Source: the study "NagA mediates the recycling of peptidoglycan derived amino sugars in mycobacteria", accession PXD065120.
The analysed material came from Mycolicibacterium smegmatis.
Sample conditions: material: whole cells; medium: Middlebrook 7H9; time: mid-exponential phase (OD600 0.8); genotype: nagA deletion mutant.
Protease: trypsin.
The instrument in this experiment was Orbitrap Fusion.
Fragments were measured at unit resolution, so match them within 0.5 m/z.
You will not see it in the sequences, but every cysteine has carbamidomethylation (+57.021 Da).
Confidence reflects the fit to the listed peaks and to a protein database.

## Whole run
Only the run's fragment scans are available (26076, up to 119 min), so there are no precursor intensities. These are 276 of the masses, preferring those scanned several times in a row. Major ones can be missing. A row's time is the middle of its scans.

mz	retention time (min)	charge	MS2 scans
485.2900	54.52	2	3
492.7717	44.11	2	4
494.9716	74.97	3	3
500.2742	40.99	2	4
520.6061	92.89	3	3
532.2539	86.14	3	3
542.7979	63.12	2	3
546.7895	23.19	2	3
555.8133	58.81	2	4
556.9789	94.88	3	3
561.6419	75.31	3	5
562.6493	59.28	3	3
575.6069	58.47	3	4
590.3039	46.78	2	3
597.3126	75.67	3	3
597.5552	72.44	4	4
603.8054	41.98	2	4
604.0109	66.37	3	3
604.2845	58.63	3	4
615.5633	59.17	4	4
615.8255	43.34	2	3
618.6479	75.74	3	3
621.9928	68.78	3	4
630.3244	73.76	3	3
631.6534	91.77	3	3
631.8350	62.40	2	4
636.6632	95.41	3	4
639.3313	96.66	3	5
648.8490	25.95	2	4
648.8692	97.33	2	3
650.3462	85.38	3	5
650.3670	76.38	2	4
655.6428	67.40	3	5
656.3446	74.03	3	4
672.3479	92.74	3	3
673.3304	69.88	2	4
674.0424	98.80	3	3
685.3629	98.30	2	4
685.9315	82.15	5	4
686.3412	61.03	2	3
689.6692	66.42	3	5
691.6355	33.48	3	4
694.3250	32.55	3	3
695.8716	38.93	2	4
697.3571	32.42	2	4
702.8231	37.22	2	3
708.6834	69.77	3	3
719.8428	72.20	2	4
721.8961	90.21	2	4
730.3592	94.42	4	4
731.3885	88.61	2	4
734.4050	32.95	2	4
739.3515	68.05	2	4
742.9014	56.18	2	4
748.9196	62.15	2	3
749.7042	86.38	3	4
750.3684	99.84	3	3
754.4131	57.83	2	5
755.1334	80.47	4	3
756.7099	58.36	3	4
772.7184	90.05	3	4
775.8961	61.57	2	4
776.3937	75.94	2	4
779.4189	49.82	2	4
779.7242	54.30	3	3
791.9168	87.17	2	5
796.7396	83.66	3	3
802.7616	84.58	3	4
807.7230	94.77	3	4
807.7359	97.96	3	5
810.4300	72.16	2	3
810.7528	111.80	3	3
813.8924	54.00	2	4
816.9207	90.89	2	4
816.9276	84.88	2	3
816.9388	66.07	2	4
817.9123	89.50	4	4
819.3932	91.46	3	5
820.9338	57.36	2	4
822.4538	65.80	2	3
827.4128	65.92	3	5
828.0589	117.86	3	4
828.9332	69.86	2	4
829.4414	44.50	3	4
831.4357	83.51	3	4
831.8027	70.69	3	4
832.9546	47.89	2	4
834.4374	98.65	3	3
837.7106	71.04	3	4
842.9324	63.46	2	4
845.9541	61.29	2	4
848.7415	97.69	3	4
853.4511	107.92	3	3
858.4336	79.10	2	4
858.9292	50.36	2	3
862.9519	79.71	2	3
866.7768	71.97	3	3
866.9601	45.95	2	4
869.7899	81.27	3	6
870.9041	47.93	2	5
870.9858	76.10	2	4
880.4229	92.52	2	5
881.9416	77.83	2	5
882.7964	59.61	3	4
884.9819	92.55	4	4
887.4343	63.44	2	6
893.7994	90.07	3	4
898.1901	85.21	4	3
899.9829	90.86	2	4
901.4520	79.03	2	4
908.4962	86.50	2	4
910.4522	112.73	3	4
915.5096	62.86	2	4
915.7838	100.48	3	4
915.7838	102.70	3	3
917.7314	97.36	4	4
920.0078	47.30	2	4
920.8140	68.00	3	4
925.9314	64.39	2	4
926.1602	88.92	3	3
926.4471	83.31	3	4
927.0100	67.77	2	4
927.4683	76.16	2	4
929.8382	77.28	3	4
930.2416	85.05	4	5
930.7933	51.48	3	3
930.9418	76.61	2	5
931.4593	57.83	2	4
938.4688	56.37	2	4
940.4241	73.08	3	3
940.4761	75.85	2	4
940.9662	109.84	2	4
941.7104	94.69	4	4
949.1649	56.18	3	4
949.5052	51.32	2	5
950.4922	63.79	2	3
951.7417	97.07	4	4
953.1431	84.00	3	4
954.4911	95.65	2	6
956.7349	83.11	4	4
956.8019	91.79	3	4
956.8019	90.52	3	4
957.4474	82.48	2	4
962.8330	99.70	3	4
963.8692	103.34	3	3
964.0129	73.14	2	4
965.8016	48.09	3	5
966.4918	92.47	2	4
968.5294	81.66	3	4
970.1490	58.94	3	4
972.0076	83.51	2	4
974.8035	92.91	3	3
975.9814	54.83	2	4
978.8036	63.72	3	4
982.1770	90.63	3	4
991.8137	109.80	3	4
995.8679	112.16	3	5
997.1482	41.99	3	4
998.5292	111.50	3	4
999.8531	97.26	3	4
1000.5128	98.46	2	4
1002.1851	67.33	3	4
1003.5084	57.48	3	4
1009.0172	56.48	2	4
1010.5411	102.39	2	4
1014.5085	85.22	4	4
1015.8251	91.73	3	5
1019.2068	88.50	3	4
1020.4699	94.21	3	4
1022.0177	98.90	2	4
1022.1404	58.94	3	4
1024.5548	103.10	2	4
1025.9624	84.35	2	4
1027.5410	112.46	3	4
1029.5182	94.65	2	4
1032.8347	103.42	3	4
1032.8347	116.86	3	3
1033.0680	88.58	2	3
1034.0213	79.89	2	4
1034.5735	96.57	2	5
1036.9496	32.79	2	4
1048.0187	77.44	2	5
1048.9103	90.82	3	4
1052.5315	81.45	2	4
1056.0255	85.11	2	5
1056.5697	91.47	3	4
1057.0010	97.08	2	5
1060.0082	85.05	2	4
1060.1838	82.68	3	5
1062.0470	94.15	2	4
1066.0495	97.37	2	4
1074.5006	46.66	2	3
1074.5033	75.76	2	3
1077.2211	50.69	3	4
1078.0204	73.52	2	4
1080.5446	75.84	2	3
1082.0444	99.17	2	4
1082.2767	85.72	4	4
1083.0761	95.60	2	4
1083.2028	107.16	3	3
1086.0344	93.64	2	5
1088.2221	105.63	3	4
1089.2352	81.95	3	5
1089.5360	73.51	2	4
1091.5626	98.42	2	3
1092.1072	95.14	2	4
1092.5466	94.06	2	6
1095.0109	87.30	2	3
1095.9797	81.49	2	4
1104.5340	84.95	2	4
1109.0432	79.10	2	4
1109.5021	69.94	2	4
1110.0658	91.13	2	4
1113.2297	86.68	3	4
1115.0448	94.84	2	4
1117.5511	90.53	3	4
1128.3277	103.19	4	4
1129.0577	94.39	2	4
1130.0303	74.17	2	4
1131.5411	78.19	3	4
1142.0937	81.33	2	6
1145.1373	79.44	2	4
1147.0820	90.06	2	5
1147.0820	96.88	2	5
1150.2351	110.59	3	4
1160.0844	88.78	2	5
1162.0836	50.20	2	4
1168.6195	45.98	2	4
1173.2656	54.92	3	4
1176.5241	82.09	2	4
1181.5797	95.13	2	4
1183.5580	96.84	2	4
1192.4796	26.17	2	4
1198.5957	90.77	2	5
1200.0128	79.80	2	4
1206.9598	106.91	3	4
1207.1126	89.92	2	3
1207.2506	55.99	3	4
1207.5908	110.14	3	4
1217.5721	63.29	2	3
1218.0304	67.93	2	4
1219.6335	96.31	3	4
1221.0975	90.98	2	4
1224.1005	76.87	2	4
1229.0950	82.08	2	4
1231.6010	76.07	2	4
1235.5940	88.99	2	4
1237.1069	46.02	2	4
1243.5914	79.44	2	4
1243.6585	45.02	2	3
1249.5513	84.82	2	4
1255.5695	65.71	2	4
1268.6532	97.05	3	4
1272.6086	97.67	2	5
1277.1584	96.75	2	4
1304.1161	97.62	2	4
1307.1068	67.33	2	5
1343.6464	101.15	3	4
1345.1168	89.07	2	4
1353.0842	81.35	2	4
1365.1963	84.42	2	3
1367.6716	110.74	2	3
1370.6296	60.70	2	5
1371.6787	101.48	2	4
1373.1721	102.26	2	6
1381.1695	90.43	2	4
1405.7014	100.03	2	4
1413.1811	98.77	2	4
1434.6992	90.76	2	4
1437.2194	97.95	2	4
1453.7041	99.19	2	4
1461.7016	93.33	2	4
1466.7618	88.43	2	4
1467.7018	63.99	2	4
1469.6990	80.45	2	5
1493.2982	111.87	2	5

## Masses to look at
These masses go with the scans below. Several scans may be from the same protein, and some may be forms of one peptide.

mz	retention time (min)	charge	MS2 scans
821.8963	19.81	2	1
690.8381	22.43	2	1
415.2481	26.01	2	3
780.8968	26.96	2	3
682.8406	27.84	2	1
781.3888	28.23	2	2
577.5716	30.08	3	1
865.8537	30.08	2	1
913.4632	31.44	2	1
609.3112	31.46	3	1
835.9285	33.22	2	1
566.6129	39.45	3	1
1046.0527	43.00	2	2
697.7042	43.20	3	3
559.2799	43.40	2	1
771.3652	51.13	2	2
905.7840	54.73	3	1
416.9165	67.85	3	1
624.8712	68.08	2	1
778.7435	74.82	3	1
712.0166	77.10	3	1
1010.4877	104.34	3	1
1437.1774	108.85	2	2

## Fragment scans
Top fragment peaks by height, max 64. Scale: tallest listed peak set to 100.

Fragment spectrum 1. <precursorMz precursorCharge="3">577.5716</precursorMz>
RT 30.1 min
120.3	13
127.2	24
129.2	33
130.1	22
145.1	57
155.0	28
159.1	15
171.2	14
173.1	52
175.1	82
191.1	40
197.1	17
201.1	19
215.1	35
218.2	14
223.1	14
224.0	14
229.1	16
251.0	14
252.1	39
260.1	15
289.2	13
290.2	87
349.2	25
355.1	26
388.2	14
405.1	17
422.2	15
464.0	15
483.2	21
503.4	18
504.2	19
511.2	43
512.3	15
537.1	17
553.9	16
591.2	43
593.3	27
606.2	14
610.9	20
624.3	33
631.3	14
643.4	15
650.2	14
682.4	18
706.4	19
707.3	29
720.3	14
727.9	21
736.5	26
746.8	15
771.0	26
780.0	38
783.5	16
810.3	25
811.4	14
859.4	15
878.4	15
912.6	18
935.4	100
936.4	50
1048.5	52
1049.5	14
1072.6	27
Matches:
* ATSGDNHLGGDDWDDR - very high
From: Chaperone protein DnaK (dnaK, A0QQC8)
Assignments:
935.4  y8+
290.2  y2+
175.1  y1+
145.1  a2+
1048.5  y9+
173.1  b2+
936.4  y8+ iso1
591.2  y4+
780.0  y14++
593.3  y10++
736.5  y13++
504.2  b11-H2O++
706.4  y5+
405.1  y3+
878.4  y7+
260.1  b3+
159.1  imm W
388.2  y3-NH3+
650.2  y11++
1049.5  y9+ iso1
289.2  a4+

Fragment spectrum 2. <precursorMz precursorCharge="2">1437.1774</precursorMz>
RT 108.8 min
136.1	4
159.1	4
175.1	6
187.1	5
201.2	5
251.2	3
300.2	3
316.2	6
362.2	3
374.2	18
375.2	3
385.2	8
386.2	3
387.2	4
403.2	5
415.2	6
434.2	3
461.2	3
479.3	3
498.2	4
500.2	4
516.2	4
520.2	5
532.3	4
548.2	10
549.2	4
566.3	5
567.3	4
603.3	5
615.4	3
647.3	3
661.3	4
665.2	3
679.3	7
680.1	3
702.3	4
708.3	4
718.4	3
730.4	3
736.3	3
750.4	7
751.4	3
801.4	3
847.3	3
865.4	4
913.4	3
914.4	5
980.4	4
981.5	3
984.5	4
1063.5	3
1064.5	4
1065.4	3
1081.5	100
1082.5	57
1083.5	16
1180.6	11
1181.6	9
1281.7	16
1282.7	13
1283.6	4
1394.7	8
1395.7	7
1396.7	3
Matches:
* DAESYLGEDITDAVITVPAYFNDAQR - very high
From: Chaperone protein DnaK (dnaK, A0QQC8)
Assignments:
1081.5  y9+
1082.5  y9+ iso1
374.2  y3+
1281.7  y11+
1282.7  y11+ iso1
1180.6  y10+
548.2  b5-H2O+
1181.6  y10+ iso1
385.2  b4-H2O+
1394.7  y12+
1395.7  y12+ iso1
679.3  b6+
750.4  y6+
316.2  b3+
175.1  y1+
566.3  b5+
403.2  b4+
187.1  b2+
603.3  y5+
1064.5  y9-NH3+
980.4  b9+
984.5  y8+
136.1  imm Y
661.3  b6-H2O+
159.1  a2+
865.4  b8+
708.3  a7+
913.4  y7+
680.1  b6+ iso1
751.4  y6+ iso1
718.4  b7-H2O+
981.5  b9+ iso1
736.3  b7+
847.3  b8-H2O+
1063.5  y9-H2O+

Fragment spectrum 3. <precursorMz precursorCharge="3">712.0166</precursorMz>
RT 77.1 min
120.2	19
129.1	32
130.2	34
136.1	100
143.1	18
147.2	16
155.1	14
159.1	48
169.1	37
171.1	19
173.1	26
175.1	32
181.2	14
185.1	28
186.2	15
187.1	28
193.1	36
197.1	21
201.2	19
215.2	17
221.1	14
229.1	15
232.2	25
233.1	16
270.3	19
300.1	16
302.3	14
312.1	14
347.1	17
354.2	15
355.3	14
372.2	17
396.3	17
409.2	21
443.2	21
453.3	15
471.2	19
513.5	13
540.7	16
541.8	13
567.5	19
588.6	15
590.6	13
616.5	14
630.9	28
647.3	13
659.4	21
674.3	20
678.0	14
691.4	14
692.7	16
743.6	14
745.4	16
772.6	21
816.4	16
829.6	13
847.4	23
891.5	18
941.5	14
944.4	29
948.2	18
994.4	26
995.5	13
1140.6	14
Matches:
* HAYAPYSGFPVGAAALVDDGR - very high
From: Cytidine deaminase (cdd, I7F960)
Assignments:
136.1  imm Y
175.1  y1+
944.4  y10+
994.4  b9+
232.2  y2+
847.4  b8+
443.2  b4+
674.3  y6+
120.2  imm F
372.2  b3+
347.1  y3+
215.2  y2-NH3+
745.4  y7+
816.4  y8+
181.2  a2+
1140.6  y12+
995.5  b9+ iso1

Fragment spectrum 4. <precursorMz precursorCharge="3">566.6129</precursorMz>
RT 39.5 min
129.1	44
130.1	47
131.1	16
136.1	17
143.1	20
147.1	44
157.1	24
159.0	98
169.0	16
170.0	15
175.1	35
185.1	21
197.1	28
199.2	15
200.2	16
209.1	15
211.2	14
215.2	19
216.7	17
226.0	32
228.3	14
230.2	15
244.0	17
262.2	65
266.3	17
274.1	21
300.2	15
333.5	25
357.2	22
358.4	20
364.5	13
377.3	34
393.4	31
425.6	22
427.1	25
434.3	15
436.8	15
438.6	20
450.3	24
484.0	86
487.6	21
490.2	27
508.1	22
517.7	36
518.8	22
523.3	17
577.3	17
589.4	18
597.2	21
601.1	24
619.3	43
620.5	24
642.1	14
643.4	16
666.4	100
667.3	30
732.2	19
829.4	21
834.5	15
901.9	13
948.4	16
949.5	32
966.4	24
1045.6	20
Matches:
* RHVGTDWNIEIDDK - very high
From: Chaperone protein DnaK (dnaK, A0QQC8)
Assignments:
666.4  b6+
159.0  imm W
484.0  b8++
262.2  y2+
147.1  y1+
129.1  a1+ or y1-H2O+
619.3  y5+
377.3  y3+
226.0  b4++
393.4  b3+
667.3  b6+ iso1
197.1  b3++
490.2  y4+
427.1  b7++
966.4  b8+
450.3  b4+
829.4  y7-NH3+
266.3  a2+

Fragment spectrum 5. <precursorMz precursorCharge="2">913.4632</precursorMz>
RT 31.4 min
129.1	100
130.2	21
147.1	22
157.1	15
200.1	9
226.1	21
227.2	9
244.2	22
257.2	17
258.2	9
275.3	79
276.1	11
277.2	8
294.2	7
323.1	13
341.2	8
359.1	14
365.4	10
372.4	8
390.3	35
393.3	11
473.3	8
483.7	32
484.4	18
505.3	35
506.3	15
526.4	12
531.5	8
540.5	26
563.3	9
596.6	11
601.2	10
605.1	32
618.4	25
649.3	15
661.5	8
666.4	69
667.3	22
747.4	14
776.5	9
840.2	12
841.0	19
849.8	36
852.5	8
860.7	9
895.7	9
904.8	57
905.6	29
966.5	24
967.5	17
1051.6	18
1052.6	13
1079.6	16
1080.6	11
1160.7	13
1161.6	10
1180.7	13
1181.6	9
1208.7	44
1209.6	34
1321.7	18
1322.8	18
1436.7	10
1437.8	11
Relative to scan 4, this peptide measures about 128.09 Da heavier. The peaks in common include that scan's b3+, b6+, b8+, b8++ and y1+. Moved by the same mass: scan 4's y2+ to 390.3 (y3+ here), y3+ to 505.3 (y4+ here), y4+ to 618.4 (y5+ here), y5+ to 747.4 (y6+ here).
Matches:
* RHVGTDWNIEIDDKK - very high
From: Chaperone protein DnaK (dnaK, A0QQC8)
Assignments:
129.1  a1+
275.3  y2+
666.4  b6+
904.8  prec-H2O++
1208.7  b10+
390.3  y3+
505.3  y4+
1209.6  b10+ iso1
605.1  b10++
483.7  b8++
540.5  b9++
618.4  y5+
966.5  b8+
147.1  y1+
667.3  b6+ iso1
1322.8  b11+ iso1
1051.6  a9+
1321.7  b11+
967.5  b8+ iso1
257.2  y2-H2O+
1079.6  b9+
649.3  b6-NH3+
506.3  y4+ iso1
747.4  y6+
1180.7  a10+
1160.7  y9+
393.3  b3+
1080.6  b9+ iso1
365.4  a3+
1436.7  b12+
1161.6  y9+ iso1
776.5  b13++
860.7  y7+
372.4  y3-H2O+
661.5  b11++
852.5  b7+
531.5  b9-H2O++
294.2  b2+

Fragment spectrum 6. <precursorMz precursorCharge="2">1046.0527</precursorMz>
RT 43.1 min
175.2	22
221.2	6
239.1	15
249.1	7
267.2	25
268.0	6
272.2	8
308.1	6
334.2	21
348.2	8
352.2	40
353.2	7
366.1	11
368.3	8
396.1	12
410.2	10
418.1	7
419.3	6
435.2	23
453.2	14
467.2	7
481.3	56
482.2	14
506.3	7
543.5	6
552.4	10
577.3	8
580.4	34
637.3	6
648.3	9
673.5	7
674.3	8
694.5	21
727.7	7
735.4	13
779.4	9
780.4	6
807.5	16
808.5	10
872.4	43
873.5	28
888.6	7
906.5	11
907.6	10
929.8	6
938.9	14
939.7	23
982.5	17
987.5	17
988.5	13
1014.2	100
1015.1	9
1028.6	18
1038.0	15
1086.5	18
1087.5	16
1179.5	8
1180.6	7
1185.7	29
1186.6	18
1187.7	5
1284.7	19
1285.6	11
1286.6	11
Matches:
* LTHEVGGLVVVDHSAAAPYR - very high
From: Aminotransferase/cysteine desulfurase (MSMEI_6196, I7GAN2)
Assignments:
481.3  b4+
872.4  y8+
352.2  b3+
580.4  b5+
1185.7  y11+
873.5  y8+ iso1
435.2  y3+
175.2  y1+
334.2  b3-H2O+
694.5  b7+
1284.7  y12+
1086.5  y10+
1186.6  y11+ iso1
987.5  y9+
1087.5  y10+ iso1
807.5  b8+
453.2  a4+
482.2  b4+ iso1
735.4  y7+
988.5  y9+ iso1
906.5  b9+
1285.6  y12+ iso1
552.4  a5+
808.5  b8+ iso1
648.3  y6+
779.4  a8+
577.3  y5+
888.6  b9-H2O+
353.2  b3+ iso1
506.3  y4+
637.3  b6+

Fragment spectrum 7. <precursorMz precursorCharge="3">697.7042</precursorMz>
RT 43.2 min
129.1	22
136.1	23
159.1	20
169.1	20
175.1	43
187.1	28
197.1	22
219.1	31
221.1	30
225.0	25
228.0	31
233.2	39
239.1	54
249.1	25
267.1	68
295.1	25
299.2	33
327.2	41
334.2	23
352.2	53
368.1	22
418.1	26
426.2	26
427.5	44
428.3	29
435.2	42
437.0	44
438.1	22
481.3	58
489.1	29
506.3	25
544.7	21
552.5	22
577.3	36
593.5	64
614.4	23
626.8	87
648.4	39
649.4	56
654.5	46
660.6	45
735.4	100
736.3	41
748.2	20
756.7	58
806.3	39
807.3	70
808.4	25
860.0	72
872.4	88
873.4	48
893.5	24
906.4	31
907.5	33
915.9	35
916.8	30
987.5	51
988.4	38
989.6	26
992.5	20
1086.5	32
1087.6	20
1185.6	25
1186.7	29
Same neutral mass as scan 6, in a different charge state and at about the same time. Recurring here: that scan's y4+, y5+, y6+, y7+, y8+, y9+, y10+ and y11+.
Matches:
* LTHEVGGLVVVDHSAAAPYR - very high
From: Aminotransferase/cysteine desulfurase (MSMEI_6196, I7GAN2)
Assignments:
735.4  y7+
872.4  y8+
593.5  y11++
756.7  y15++
481.3  b4+
352.2  b3+
987.5  y9+
873.4  y8+ iso1
437.0  y8++
175.1  y1+
435.2  y3+
736.3  y7+ iso1
648.4  y6+
806.3  y16++
988.4  y9+ iso1
577.3  y5+
1086.5  y10+
906.4  b9+
187.1  a2+
418.1  y3-NH3+
1185.6  y11+
506.3  y4+
334.2  b3-H2O+
136.1  imm Y
197.1  b2-H2O+
368.1  y7++
1087.6  y10+ iso1

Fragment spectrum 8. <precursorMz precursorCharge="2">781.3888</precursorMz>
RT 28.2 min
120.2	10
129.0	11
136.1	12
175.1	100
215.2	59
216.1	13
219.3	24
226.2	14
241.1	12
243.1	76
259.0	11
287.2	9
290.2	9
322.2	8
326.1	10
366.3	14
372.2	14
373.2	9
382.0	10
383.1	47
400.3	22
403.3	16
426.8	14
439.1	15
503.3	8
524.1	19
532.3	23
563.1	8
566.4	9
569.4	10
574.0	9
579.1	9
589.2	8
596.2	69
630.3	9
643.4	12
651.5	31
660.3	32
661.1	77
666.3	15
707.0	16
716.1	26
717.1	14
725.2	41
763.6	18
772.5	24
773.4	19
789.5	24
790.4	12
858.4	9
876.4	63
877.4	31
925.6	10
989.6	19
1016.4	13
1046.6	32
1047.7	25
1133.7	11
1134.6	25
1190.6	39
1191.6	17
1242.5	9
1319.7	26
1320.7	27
Matches:
* IQ(deam)EGSGLSKEEIDR - very high
From: Chaperone protein DnaK (dnaK, A0QQC8)
Assignments:
175.1  y1+
243.1  b2+
596.2  y11++
876.4  y7+
215.2  a2+
725.2  y13++
1190.6  y11+
1046.6  y9+
660.3  y12++
877.4  y7+ iso1
651.5  y12-H2O++
1320.7  y12+ iso1
1319.7  y12+
1047.7  y9+ iso1
789.5  y6+
772.5  prec-H2O++
532.3  y4+
524.1  y9++
989.6  y8+
1191.6  y11+ iso1
403.3  y3+
226.2  b2-NH3+
372.2  b3+
790.4  y6+ iso1
1133.7  y10+
290.2  y2+
858.4  y7-H2O+

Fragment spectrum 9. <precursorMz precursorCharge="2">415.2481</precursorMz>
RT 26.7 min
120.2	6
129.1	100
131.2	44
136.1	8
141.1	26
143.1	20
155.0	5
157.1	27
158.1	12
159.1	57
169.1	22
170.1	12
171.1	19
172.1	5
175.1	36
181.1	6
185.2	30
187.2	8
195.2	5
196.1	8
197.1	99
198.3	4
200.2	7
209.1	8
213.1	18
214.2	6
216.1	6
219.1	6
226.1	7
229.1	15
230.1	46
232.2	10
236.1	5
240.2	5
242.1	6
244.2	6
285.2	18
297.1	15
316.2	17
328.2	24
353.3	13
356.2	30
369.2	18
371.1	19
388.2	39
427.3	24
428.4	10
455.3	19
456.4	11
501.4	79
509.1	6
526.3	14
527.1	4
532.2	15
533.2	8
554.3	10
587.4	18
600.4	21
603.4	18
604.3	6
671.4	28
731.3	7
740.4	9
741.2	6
Matches:
* SAAVLAAAR - very high
From: Aminotransferase/cysteine desulfurase (MSMEI_6196, I7GAN2)
Assignments:
501.4  y5+
159.1  b2+
230.1  b3+
131.2  a2+
388.2  y4+
175.1  y1+
671.4  y7+
157.1  y1-H2O+
141.1  b2-H2O+
600.4  y6+
229.1  y2-NH3+

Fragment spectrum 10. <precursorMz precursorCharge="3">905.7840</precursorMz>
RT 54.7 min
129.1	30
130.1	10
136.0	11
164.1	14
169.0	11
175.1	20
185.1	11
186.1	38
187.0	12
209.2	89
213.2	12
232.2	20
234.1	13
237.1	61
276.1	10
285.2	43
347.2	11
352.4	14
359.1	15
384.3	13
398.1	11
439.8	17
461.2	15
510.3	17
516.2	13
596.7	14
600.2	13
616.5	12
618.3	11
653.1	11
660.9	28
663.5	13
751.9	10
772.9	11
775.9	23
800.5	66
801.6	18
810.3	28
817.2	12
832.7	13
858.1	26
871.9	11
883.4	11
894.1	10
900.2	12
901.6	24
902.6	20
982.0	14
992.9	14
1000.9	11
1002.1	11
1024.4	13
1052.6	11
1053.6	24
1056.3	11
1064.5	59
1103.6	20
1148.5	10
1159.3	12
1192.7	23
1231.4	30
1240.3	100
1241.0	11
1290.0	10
Matches:
* HVGTDWNIEIDDKKYTPQEISAR - very high
From: Chaperone protein DnaK (dnaK, A0QQC8)
Assignments:
1240.3  y21++
209.2  a2+
800.5  y7+
237.1  b2+
1064.5  y9+
810.3  b7+
660.9  y11++
901.6  y8+
775.9  y13++
1192.7  y10+
175.1  y1+
1103.6  y18++
801.6  y7+ iso1
510.3  b5+
352.4  y6++
832.7  y14++
1052.6  b9+
136.0  imm Y
276.1  b3-H2O+

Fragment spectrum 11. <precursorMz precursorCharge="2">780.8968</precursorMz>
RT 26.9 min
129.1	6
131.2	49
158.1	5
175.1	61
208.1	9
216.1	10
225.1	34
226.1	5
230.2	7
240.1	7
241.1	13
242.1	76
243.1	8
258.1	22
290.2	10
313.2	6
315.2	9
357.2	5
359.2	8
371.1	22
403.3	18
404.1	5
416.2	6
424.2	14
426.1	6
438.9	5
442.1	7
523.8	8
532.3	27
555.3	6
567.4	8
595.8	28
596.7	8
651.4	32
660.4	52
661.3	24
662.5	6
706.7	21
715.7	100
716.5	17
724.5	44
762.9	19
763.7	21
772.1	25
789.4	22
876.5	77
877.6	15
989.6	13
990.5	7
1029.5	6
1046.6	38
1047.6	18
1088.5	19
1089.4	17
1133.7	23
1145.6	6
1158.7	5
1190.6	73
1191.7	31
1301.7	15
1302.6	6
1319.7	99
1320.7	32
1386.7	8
Relative to scan 8, this peptide measures about 0.98 Da lighter. The peaks in common include scan 8's y8+, y9+, y9++, y10+, y11+, y11++, y12+ and y12++.
Matches:
* IQEGSGLSKEEIDR - very high
From: Chaperone protein DnaK (dnaK, A0QQC8)
Assignments:
1319.7  y12+
876.5  y7+
242.1  b2+
1190.6  y11+
175.1  y1+
660.4  y12++
724.5  y13++
1046.6  y9+
225.1  b2-NH3+
651.4  y12-H2O++
1320.7  y12+ iso1
1191.7  y11+ iso1
595.8  y11++
532.3  y4+
772.1  prec-H2O++
661.3  y5+
1133.7  y10+
371.1  b3+
789.4  y6+
1047.6  y9+ iso1
403.3  y3+
877.6  y7+ iso1
1301.7  y12-H2O+
989.6  y8+
290.2  y2+
567.4  y10++
1386.7  b13+
523.8  y9++
990.5  y8+ iso1
555.3  b6-NH3+
662.5  y5+ iso1
404.1  y3+ iso1
1158.7  b11+
438.9  y7++
158.1  y1-NH3+

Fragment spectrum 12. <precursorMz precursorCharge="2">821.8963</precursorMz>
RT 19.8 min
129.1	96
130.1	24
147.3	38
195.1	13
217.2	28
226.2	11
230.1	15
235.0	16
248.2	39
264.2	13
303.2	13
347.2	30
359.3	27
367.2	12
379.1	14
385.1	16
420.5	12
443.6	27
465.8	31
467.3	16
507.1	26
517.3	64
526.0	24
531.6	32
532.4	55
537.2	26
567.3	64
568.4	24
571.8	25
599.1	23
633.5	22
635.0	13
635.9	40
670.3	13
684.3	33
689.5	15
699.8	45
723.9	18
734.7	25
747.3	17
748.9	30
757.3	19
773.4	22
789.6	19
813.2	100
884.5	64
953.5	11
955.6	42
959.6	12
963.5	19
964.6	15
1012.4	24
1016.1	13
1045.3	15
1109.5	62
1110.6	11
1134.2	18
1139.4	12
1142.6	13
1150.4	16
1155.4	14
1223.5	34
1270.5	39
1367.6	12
Matches:
* MIKDAEAHAEEDRK - very high
From: Chaperone protein DnaK (dnaK, A0QQC8)
Assignments:
813.2  prec-H2O++
129.1  y1-H2O+
884.5  y7+
699.8  y12++
955.6  y8+
635.9  y11++
1270.5  y11+
147.3  y1+
748.9  b13++
217.2  a2+
747.3  y6+
1155.4  y10+
670.3  b6-H2O+
303.2  y2+

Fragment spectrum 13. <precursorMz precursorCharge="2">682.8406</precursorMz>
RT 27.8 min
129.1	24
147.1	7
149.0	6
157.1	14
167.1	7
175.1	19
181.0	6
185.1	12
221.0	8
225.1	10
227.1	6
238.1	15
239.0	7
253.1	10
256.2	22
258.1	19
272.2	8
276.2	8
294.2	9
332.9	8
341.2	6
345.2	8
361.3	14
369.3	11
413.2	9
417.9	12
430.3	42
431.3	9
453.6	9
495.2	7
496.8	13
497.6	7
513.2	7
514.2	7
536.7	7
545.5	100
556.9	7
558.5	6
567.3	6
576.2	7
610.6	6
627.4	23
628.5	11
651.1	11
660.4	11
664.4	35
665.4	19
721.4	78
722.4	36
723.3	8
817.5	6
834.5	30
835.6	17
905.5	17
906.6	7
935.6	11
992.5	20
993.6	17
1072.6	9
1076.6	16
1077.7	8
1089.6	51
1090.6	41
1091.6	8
Matches:
* GSMPSALGPHPSAR - very high
From: Aminotransferase/cysteine desulfurase (MSMEI_6196, I7GAN2)
Assignments:
545.5  y11++
721.4  y7+
1089.6  y11+
430.3  y4+
1090.6  y11+ iso1
722.4  y7+ iso1
664.4  y6+
834.5  y8+
992.5  y10+
175.1  y1+
665.4  y6+ iso1
258.1  b3-H2O+
835.6  y8+ iso1
905.5  y9+
361.3  y7++
157.1  y1-H2O+
496.8  y10++
417.9  y8++
935.6  b10+
1072.6  y11-NH3+
431.3  y4+ iso1
413.2  y4-NH3+
276.2  b3+
345.2  a4+
906.6  y9+ iso1
513.2  b6-H2O+
567.3  y5+
817.5  y8-NH3+

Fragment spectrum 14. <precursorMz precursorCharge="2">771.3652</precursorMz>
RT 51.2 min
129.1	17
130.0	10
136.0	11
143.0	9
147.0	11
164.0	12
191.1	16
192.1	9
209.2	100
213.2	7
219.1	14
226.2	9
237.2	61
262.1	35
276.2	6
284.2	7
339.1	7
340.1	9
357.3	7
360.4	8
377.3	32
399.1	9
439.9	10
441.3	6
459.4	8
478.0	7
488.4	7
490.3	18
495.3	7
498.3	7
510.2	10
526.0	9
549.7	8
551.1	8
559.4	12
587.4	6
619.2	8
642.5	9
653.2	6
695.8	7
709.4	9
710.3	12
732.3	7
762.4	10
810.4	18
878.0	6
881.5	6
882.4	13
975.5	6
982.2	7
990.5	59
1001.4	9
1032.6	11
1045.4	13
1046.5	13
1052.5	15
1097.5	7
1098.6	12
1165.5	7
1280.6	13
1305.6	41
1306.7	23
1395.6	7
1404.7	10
Relative to scan 4, this peptide measures about 156.10 Da lighter. The peaks in common include scan 4's y1+, y2+, y4+ and y5+. Moved by the same mass: that scan's b3+ to 237.2 (b2+ here), b6+ to 510.2 (b5+ here), b8+ to 810.4 (b7+ here).
Matches:
* HVGTDWNIEIDDK - very high
From: Chaperone protein DnaK (dnaK, A0QQC8)
Assignments:
209.2  a2+
237.2  b2+
1305.6  y11+
262.1  y2+
377.3  y3+ or b4-H2O+
1306.7  y11+ iso1
490.3  y4+
810.4  b7+
129.1  y1-H2O+
1052.5  b9+
219.1  b2-H2O+
1280.6  b11+
1032.6  y8+
147.0  y1+
510.2  b5+
762.4  prec-H2O++
1404.7  y12+
619.2  y5+
732.3  y6+
1165.5  b10+
1395.6  b12+
276.2  b3-H2O+

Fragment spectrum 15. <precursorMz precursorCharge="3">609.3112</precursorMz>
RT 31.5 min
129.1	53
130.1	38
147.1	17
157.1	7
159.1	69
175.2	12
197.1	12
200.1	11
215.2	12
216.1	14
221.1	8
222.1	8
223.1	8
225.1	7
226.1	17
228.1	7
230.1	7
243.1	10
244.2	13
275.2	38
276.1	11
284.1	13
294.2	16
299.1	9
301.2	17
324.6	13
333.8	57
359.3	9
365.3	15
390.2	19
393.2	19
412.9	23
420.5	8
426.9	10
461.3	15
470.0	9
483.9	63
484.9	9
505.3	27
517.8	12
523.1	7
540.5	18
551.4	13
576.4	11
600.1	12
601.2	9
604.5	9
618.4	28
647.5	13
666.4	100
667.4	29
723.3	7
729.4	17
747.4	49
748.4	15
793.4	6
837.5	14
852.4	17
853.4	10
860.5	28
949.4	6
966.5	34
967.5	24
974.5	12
Same neutral mass as scan 5, in a different charge state and at about the same time. Shared peaks include scan 5's b9++, y1+, y2+, y3+, y4+, y5+, y6+ and y7+.
Matches:
* RHVGTDWNIEIDDKK - very high
From: Chaperone protein DnaK (dnaK, A0QQC8)
Assignments:
666.4  b6+
159.1  imm W
483.9  b8++
333.8  b6++
129.1  a1+ or y1-H2O+
747.4  y6+
275.2  y2+
966.5  b8+
667.4  b6+ iso1
618.4  y5+
860.5  y7+
505.3  y4+
967.5  b8+ iso1
393.2  b3+
390.2  y3+
540.5  b9++
852.4  b7+
147.1  y1+
729.4  y6-H2O+
294.2  b2+
748.4  y6+ iso1
551.4  b5+
974.5  y8+
197.1  b3++
426.9  b7++
853.4  b7+ iso1
949.4  b8-NH3+

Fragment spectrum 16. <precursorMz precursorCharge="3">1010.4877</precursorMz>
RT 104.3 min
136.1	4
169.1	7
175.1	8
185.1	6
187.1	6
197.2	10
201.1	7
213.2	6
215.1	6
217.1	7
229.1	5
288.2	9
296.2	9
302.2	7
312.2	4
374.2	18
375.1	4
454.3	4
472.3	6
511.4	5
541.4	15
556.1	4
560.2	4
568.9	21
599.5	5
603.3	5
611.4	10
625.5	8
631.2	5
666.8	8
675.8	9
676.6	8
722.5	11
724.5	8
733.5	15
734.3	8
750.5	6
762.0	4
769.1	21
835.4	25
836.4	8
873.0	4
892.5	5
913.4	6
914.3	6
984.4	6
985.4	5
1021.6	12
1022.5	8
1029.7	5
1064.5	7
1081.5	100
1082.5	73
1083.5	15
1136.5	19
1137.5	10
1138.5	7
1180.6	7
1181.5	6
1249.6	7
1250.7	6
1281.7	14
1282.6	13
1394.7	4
Relative to scan 2, this peptide measures about 156.10 Da heavier. Recurring here: scan 2's y5+, y6+, y7+, y8+, y9+, y10+, y11+ and y12+. Shifted by that mass: that scan's b5+ to 722.5 (b6+ here), b6+ to 835.4 (b7+ here), b7+ to 892.5 (b8+ here), b8+ to 1021.6 (b9+ here), b9+ to 1136.5 (b10+ here).
Matches:
* RDAESYLGEDITDAVITVPAYFNDAQR - very high
From: Chaperone protein DnaK (dnaK, A0QQC8)
Assignments:
1081.5  y9+
1082.5  y9+ iso1
835.4  b7+
769.1  b14++
568.9  b10++
1136.5  b10+
374.2  y3+
733.5  b13++
541.4  y9++
1281.7  y11+
1282.6  y11+ iso1
1021.6  b9+
722.5  b6+
1137.5  b10+ iso1
675.8  b12++
625.5  b11++
175.1  y1+
724.5  b13-H2O++
836.4  b7+ iso1
1022.5  b9+ iso1
1249.6  b11+
1180.6  y10+
1064.5  y9-NH3+
302.2  y5++
1181.5  y10+ iso1
750.5  y6+
1250.7  b11+ iso1
913.4  y7+
984.4  y8+
511.4  b9++
603.3  y5+
892.5  b8+
454.3  b4-H2O+
136.1  imm Y
1394.7  y12+
375.1  y3+ iso1

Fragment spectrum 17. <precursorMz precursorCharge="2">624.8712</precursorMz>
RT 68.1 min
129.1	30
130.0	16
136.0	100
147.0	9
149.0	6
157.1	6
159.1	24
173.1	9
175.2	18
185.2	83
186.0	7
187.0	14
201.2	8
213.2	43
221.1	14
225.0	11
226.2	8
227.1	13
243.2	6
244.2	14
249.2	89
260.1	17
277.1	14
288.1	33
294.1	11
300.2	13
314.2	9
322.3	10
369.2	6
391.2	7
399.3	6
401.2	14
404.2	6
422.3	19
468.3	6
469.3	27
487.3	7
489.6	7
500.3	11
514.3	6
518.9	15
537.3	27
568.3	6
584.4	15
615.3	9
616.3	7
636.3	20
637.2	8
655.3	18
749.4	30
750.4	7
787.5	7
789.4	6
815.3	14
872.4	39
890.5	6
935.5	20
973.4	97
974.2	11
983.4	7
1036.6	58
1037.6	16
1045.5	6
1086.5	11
Matches:
* IVTWLVDKFK - very high
From: Chaperone protein DnaK (dnaK, A0QQC8)
Assignments:
185.2  a2+
1036.6  y8+
213.2  b2+
129.1  y1-H2O+
749.4  y6+
537.3  y4+
159.1  imm W
935.5  y7+
636.3  y5+
422.3  y3+
1037.6  y8+ iso1
518.9  y8++
277.1  y2-NH3+
500.3  b4+
294.1  y2+
314.2  b3+
147.0  y1+
637.2  y5+ iso1
750.4  y6+ iso1
404.2  y3-H2O+
568.3  y9++
468.3  y7++

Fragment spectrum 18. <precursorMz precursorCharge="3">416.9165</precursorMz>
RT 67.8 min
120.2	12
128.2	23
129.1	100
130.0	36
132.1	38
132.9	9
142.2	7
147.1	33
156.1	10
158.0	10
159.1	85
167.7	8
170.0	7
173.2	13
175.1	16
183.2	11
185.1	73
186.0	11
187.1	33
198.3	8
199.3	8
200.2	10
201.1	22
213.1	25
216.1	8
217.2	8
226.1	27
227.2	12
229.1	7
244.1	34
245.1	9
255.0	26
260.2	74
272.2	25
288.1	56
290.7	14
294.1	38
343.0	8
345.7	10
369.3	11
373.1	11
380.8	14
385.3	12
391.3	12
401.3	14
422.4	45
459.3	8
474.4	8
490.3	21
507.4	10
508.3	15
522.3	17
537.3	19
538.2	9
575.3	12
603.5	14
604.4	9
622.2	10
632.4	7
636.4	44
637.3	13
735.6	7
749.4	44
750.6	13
The same neutral mass as scan 17, in a different charge state and at about the same time. The peaks in common include scan 17's y1+, y2+, y3+, y4+, y5+ and y6+.
Matches:
* IVTWLVDKFK - very high
From: Chaperone protein DnaK (dnaK, A0QQC8)
Assignments:
129.1  y1-H2O+
159.1  imm W
185.1  a2+
422.4  y3+
636.4  y5+
749.4  y6+
294.1  y2+
147.1  y1+
213.1  y5+++ or b2+
537.3  y4+
750.6  y6+ iso1
637.3  y5+ iso1
120.2  imm F
538.2  y4+ iso1
459.3  y7-H2O++

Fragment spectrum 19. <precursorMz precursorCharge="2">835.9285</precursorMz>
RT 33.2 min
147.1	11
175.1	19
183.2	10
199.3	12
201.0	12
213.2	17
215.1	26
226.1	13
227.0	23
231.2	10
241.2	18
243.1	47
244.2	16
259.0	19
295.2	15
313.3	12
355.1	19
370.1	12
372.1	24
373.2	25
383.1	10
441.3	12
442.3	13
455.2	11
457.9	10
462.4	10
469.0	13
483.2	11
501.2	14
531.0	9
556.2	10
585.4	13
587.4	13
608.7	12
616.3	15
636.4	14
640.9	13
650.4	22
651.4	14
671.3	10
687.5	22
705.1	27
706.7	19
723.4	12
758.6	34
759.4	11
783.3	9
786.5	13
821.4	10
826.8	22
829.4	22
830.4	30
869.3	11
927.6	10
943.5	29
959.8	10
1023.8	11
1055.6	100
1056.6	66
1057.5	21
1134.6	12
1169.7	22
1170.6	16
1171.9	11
Matches:
* ELLPDAFGPDDLGRR - low
From: Cytidine deaminase (cdd, I7F960), if the peptide is right
Assignments:
1055.6  b10+
1056.6  b10+ iso1
243.1  b2+
215.1  a2+
175.1  y1+
616.3  y5+
501.2  y4+
786.5  b7+

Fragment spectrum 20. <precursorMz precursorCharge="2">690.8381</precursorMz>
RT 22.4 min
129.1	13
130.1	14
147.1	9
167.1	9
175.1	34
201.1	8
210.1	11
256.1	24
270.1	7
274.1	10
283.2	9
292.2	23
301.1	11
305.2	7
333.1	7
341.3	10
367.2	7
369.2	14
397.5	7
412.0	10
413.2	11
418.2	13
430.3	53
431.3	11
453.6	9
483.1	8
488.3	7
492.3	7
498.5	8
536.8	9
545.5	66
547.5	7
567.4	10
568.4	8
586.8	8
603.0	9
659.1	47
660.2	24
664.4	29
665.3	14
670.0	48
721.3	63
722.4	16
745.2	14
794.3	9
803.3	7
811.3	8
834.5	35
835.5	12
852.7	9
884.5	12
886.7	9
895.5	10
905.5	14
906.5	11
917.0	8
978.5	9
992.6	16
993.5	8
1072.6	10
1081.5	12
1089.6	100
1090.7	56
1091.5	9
Relative to scan 13, this peptide measures about 16.00 Da heavier. The peaks in common include that scan's y5+, y6+, y7+, y8+, y9+, y10+, y11+ and y11++. Shifted by that mass: scan 13's b3+ to 292.2.
Matches:
* GSM(ox)PSALGPHPSAR - very high
From: Aminotransferase/cysteine desulfurase (MSMEI_6196, I7GAN2)
Assignments:
1089.6  y11+
545.5  y11++
721.3  y7+
1090.7  y11+ iso1
430.3  y4+
834.5  y8+
175.1  y1+
664.4  y6+
292.2  b3+
722.4  y7+ iso1
992.6  y10+
905.5  y9+
665.3  y6+ iso1
835.5  y8+ iso1
431.3  y4+ iso1
1072.6  y11-NH3+
567.4  y5+
274.1  b3-H2O+
993.5  y10+ iso1

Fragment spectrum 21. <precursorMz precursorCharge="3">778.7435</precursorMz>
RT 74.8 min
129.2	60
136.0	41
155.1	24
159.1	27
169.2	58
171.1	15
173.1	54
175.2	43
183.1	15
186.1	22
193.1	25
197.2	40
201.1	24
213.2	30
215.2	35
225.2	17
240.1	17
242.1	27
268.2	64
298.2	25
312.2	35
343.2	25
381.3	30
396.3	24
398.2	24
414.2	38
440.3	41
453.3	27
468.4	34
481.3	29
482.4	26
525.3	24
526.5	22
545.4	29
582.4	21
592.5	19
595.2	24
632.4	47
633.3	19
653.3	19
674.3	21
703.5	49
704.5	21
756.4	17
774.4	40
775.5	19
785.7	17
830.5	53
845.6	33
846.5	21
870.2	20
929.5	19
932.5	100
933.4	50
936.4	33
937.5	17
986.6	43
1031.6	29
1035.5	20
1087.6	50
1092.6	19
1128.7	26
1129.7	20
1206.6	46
Matches:
* TGGGAHIGVDAVGNPVSAAASVASLR - very high
From: Alcohol dehydrogenase (MSMEG_2048, A0QU20)
Assignments:
932.5  y10+
933.4  y10+ iso1
703.5  y7+
632.4  y6+
1206.6  b14+
175.2  y1+
774.4  y8+
936.4  b11+
845.6  y9+
1031.6  y11+
545.4  y5+
481.3  b6+
453.3  a6+
159.1  b2+
1128.7  y12+
846.5  y9+ iso1
704.5  y7+ iso1
1129.7  y12+ iso1
1035.5  b12+
775.5  y8+ iso1
1092.6  b13+
937.5  b11+ iso1
756.4  y8-H2O+

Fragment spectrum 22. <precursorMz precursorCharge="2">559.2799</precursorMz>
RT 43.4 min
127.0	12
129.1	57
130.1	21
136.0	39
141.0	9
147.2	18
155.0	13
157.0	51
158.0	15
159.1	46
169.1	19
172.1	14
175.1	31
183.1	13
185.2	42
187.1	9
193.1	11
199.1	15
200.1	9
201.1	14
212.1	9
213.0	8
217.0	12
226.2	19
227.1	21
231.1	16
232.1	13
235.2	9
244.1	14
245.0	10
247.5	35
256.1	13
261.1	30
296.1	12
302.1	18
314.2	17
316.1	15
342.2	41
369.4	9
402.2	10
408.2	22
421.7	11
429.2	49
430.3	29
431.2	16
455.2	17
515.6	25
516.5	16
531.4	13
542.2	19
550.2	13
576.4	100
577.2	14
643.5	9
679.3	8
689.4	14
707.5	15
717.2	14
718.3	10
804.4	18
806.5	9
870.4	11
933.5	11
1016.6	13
Matches:
* SPEDIPAFNK - very high
From: Intracellular protease, PfpI family protein (MSMEG_0536, A0QPV9)
Assignments:
576.4  y5+
129.1  y1-H2O+
157.0  a2+
429.2  b4+
185.2  b2+
261.1  y2+
408.2  y3+
542.2  b5+
147.2  y1+
804.4  y7+
314.2  b3+
577.2  y5+ iso1
689.4  y6+
550.2  prec-H2O++
296.1  b3-H2O+
933.5  y8+

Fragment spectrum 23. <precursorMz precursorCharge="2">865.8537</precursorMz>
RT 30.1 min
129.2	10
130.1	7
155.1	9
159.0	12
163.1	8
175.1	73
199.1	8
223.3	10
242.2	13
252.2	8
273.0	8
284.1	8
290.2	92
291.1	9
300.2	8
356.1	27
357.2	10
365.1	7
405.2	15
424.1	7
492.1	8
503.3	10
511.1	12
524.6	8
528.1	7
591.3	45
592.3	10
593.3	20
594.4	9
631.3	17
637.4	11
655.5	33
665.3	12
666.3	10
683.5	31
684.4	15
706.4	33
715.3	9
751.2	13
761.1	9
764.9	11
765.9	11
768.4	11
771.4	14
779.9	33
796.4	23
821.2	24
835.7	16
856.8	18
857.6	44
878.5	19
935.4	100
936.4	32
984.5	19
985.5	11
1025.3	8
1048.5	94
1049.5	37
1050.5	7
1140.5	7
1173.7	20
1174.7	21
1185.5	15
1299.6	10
Same neutral mass as scan 1, in a different charge state and at about the same time. Shared peaks include that scan's y3+, y4+, y5+, y7+, y8+, y9+, y10++ and y14++.
Matches:
* ATSGDNHLGGDDWDDR - very high
From: Chaperone protein DnaK (dnaK, A0QQC8)
Assignments:
935.4  y8+
1048.5  y9+
290.2  y2+
175.1  y1+
591.3  y4+
1049.5  y9+ iso1
706.4  y5+
779.9  y14++
936.4  y8+ iso1
683.5  b7+
821.2  y6+
796.4  b8+
593.3  y10++
878.5  y7+
856.8  prec-H2O++
1185.5  y10+
405.2  y3+
684.4  b7+ iso1
242.2  b3-H2O+
159.0  imm W
665.3  b7-H2O+
768.4  a8+
1299.6  y11+
592.3  y4+ iso1
155.1  b2-H2O+
1025.3  b11+
300.2  b4-NH3+
524.6  y9++
1140.5  b12+

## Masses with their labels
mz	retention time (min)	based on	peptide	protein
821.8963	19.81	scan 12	MIKDAEAHAEEDRK	dnaK
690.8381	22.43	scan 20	GSM(ox)PSALGPHPSAR	Aminotransferase/cysteine desulfurase (I7GAN2)
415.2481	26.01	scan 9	SAAVLAAAR	Aminotransferase/cysteine desulfurase (I7GAN2)
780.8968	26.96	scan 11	IQEGSGLSKEEIDR	dnaK
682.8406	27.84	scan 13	GSMPSALGPHPSAR	Aminotransferase/cysteine desulfurase (I7GAN2)
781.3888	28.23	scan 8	IQ(deam)EGSGLSKEEIDR	dnaK
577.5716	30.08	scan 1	ATSGDNHLGGDDWDDR	dnaK
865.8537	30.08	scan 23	ATSGDNHLGGDDWDDR	dnaK
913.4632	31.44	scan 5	RHVGTDWNIEIDDKK	dnaK
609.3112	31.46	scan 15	RHVGTDWNIEIDDKK	dnaK
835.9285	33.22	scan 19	ELLPDAFGPDDLGRR (only a guess)	cdd, if the peptide is right
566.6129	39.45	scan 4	RHVGTDWNIEIDDK	dnaK
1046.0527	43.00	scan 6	LTHEVGGLVVVDHSAAAPYR	Aminotransferase/cysteine desulfurase (I7GAN2)
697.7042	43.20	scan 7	LTHEVGGLVVVDHSAAAPYR	Aminotransferase/cysteine desulfurase (I7GAN2)
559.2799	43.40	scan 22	SPEDIPAFNK	Intracellular protease, PfpI family protein (A0QPV9)
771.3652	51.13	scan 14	HVGTDWNIEIDDK	dnaK
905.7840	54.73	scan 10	HVGTDWNIEIDDKKYTPQEISAR	dnaK
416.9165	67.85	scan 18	IVTWLVDKFK	dnaK
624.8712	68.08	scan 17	IVTWLVDKFK	dnaK
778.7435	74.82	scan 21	TGGGAHIGVDAVGNPVSAAASVASLR	Alcohol dehydrogenase (A0QU20)
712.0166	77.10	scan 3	HAYAPYSGFPVGAAALVDDGR	cdd
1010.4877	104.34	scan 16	RDAESYLGEDITDAVITVPAYFNDAQR	dnaK
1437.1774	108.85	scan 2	DAESYLGEDITDAVITVPAYFNDAQR	dnaK

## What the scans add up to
- Scans 1, 2, 4, 5, 8, 10, 11, 12, 14, 15, 16, 17, 18 and 23: 10 peptides of Chaperone protein DnaK (dnaK, A0QQC8). These scans cover residues 71-94, 101-127, 192-217 and 475-502 of its 622 residues.
- Scans 6, 7, 9, 13 and 20: 3 peptides of Aminotransferase/cysteine desulfurase (MSMEI_6196, I7GAN2). These scans cover residues 44-57, 59-67 and 182-201 of its 398 residues.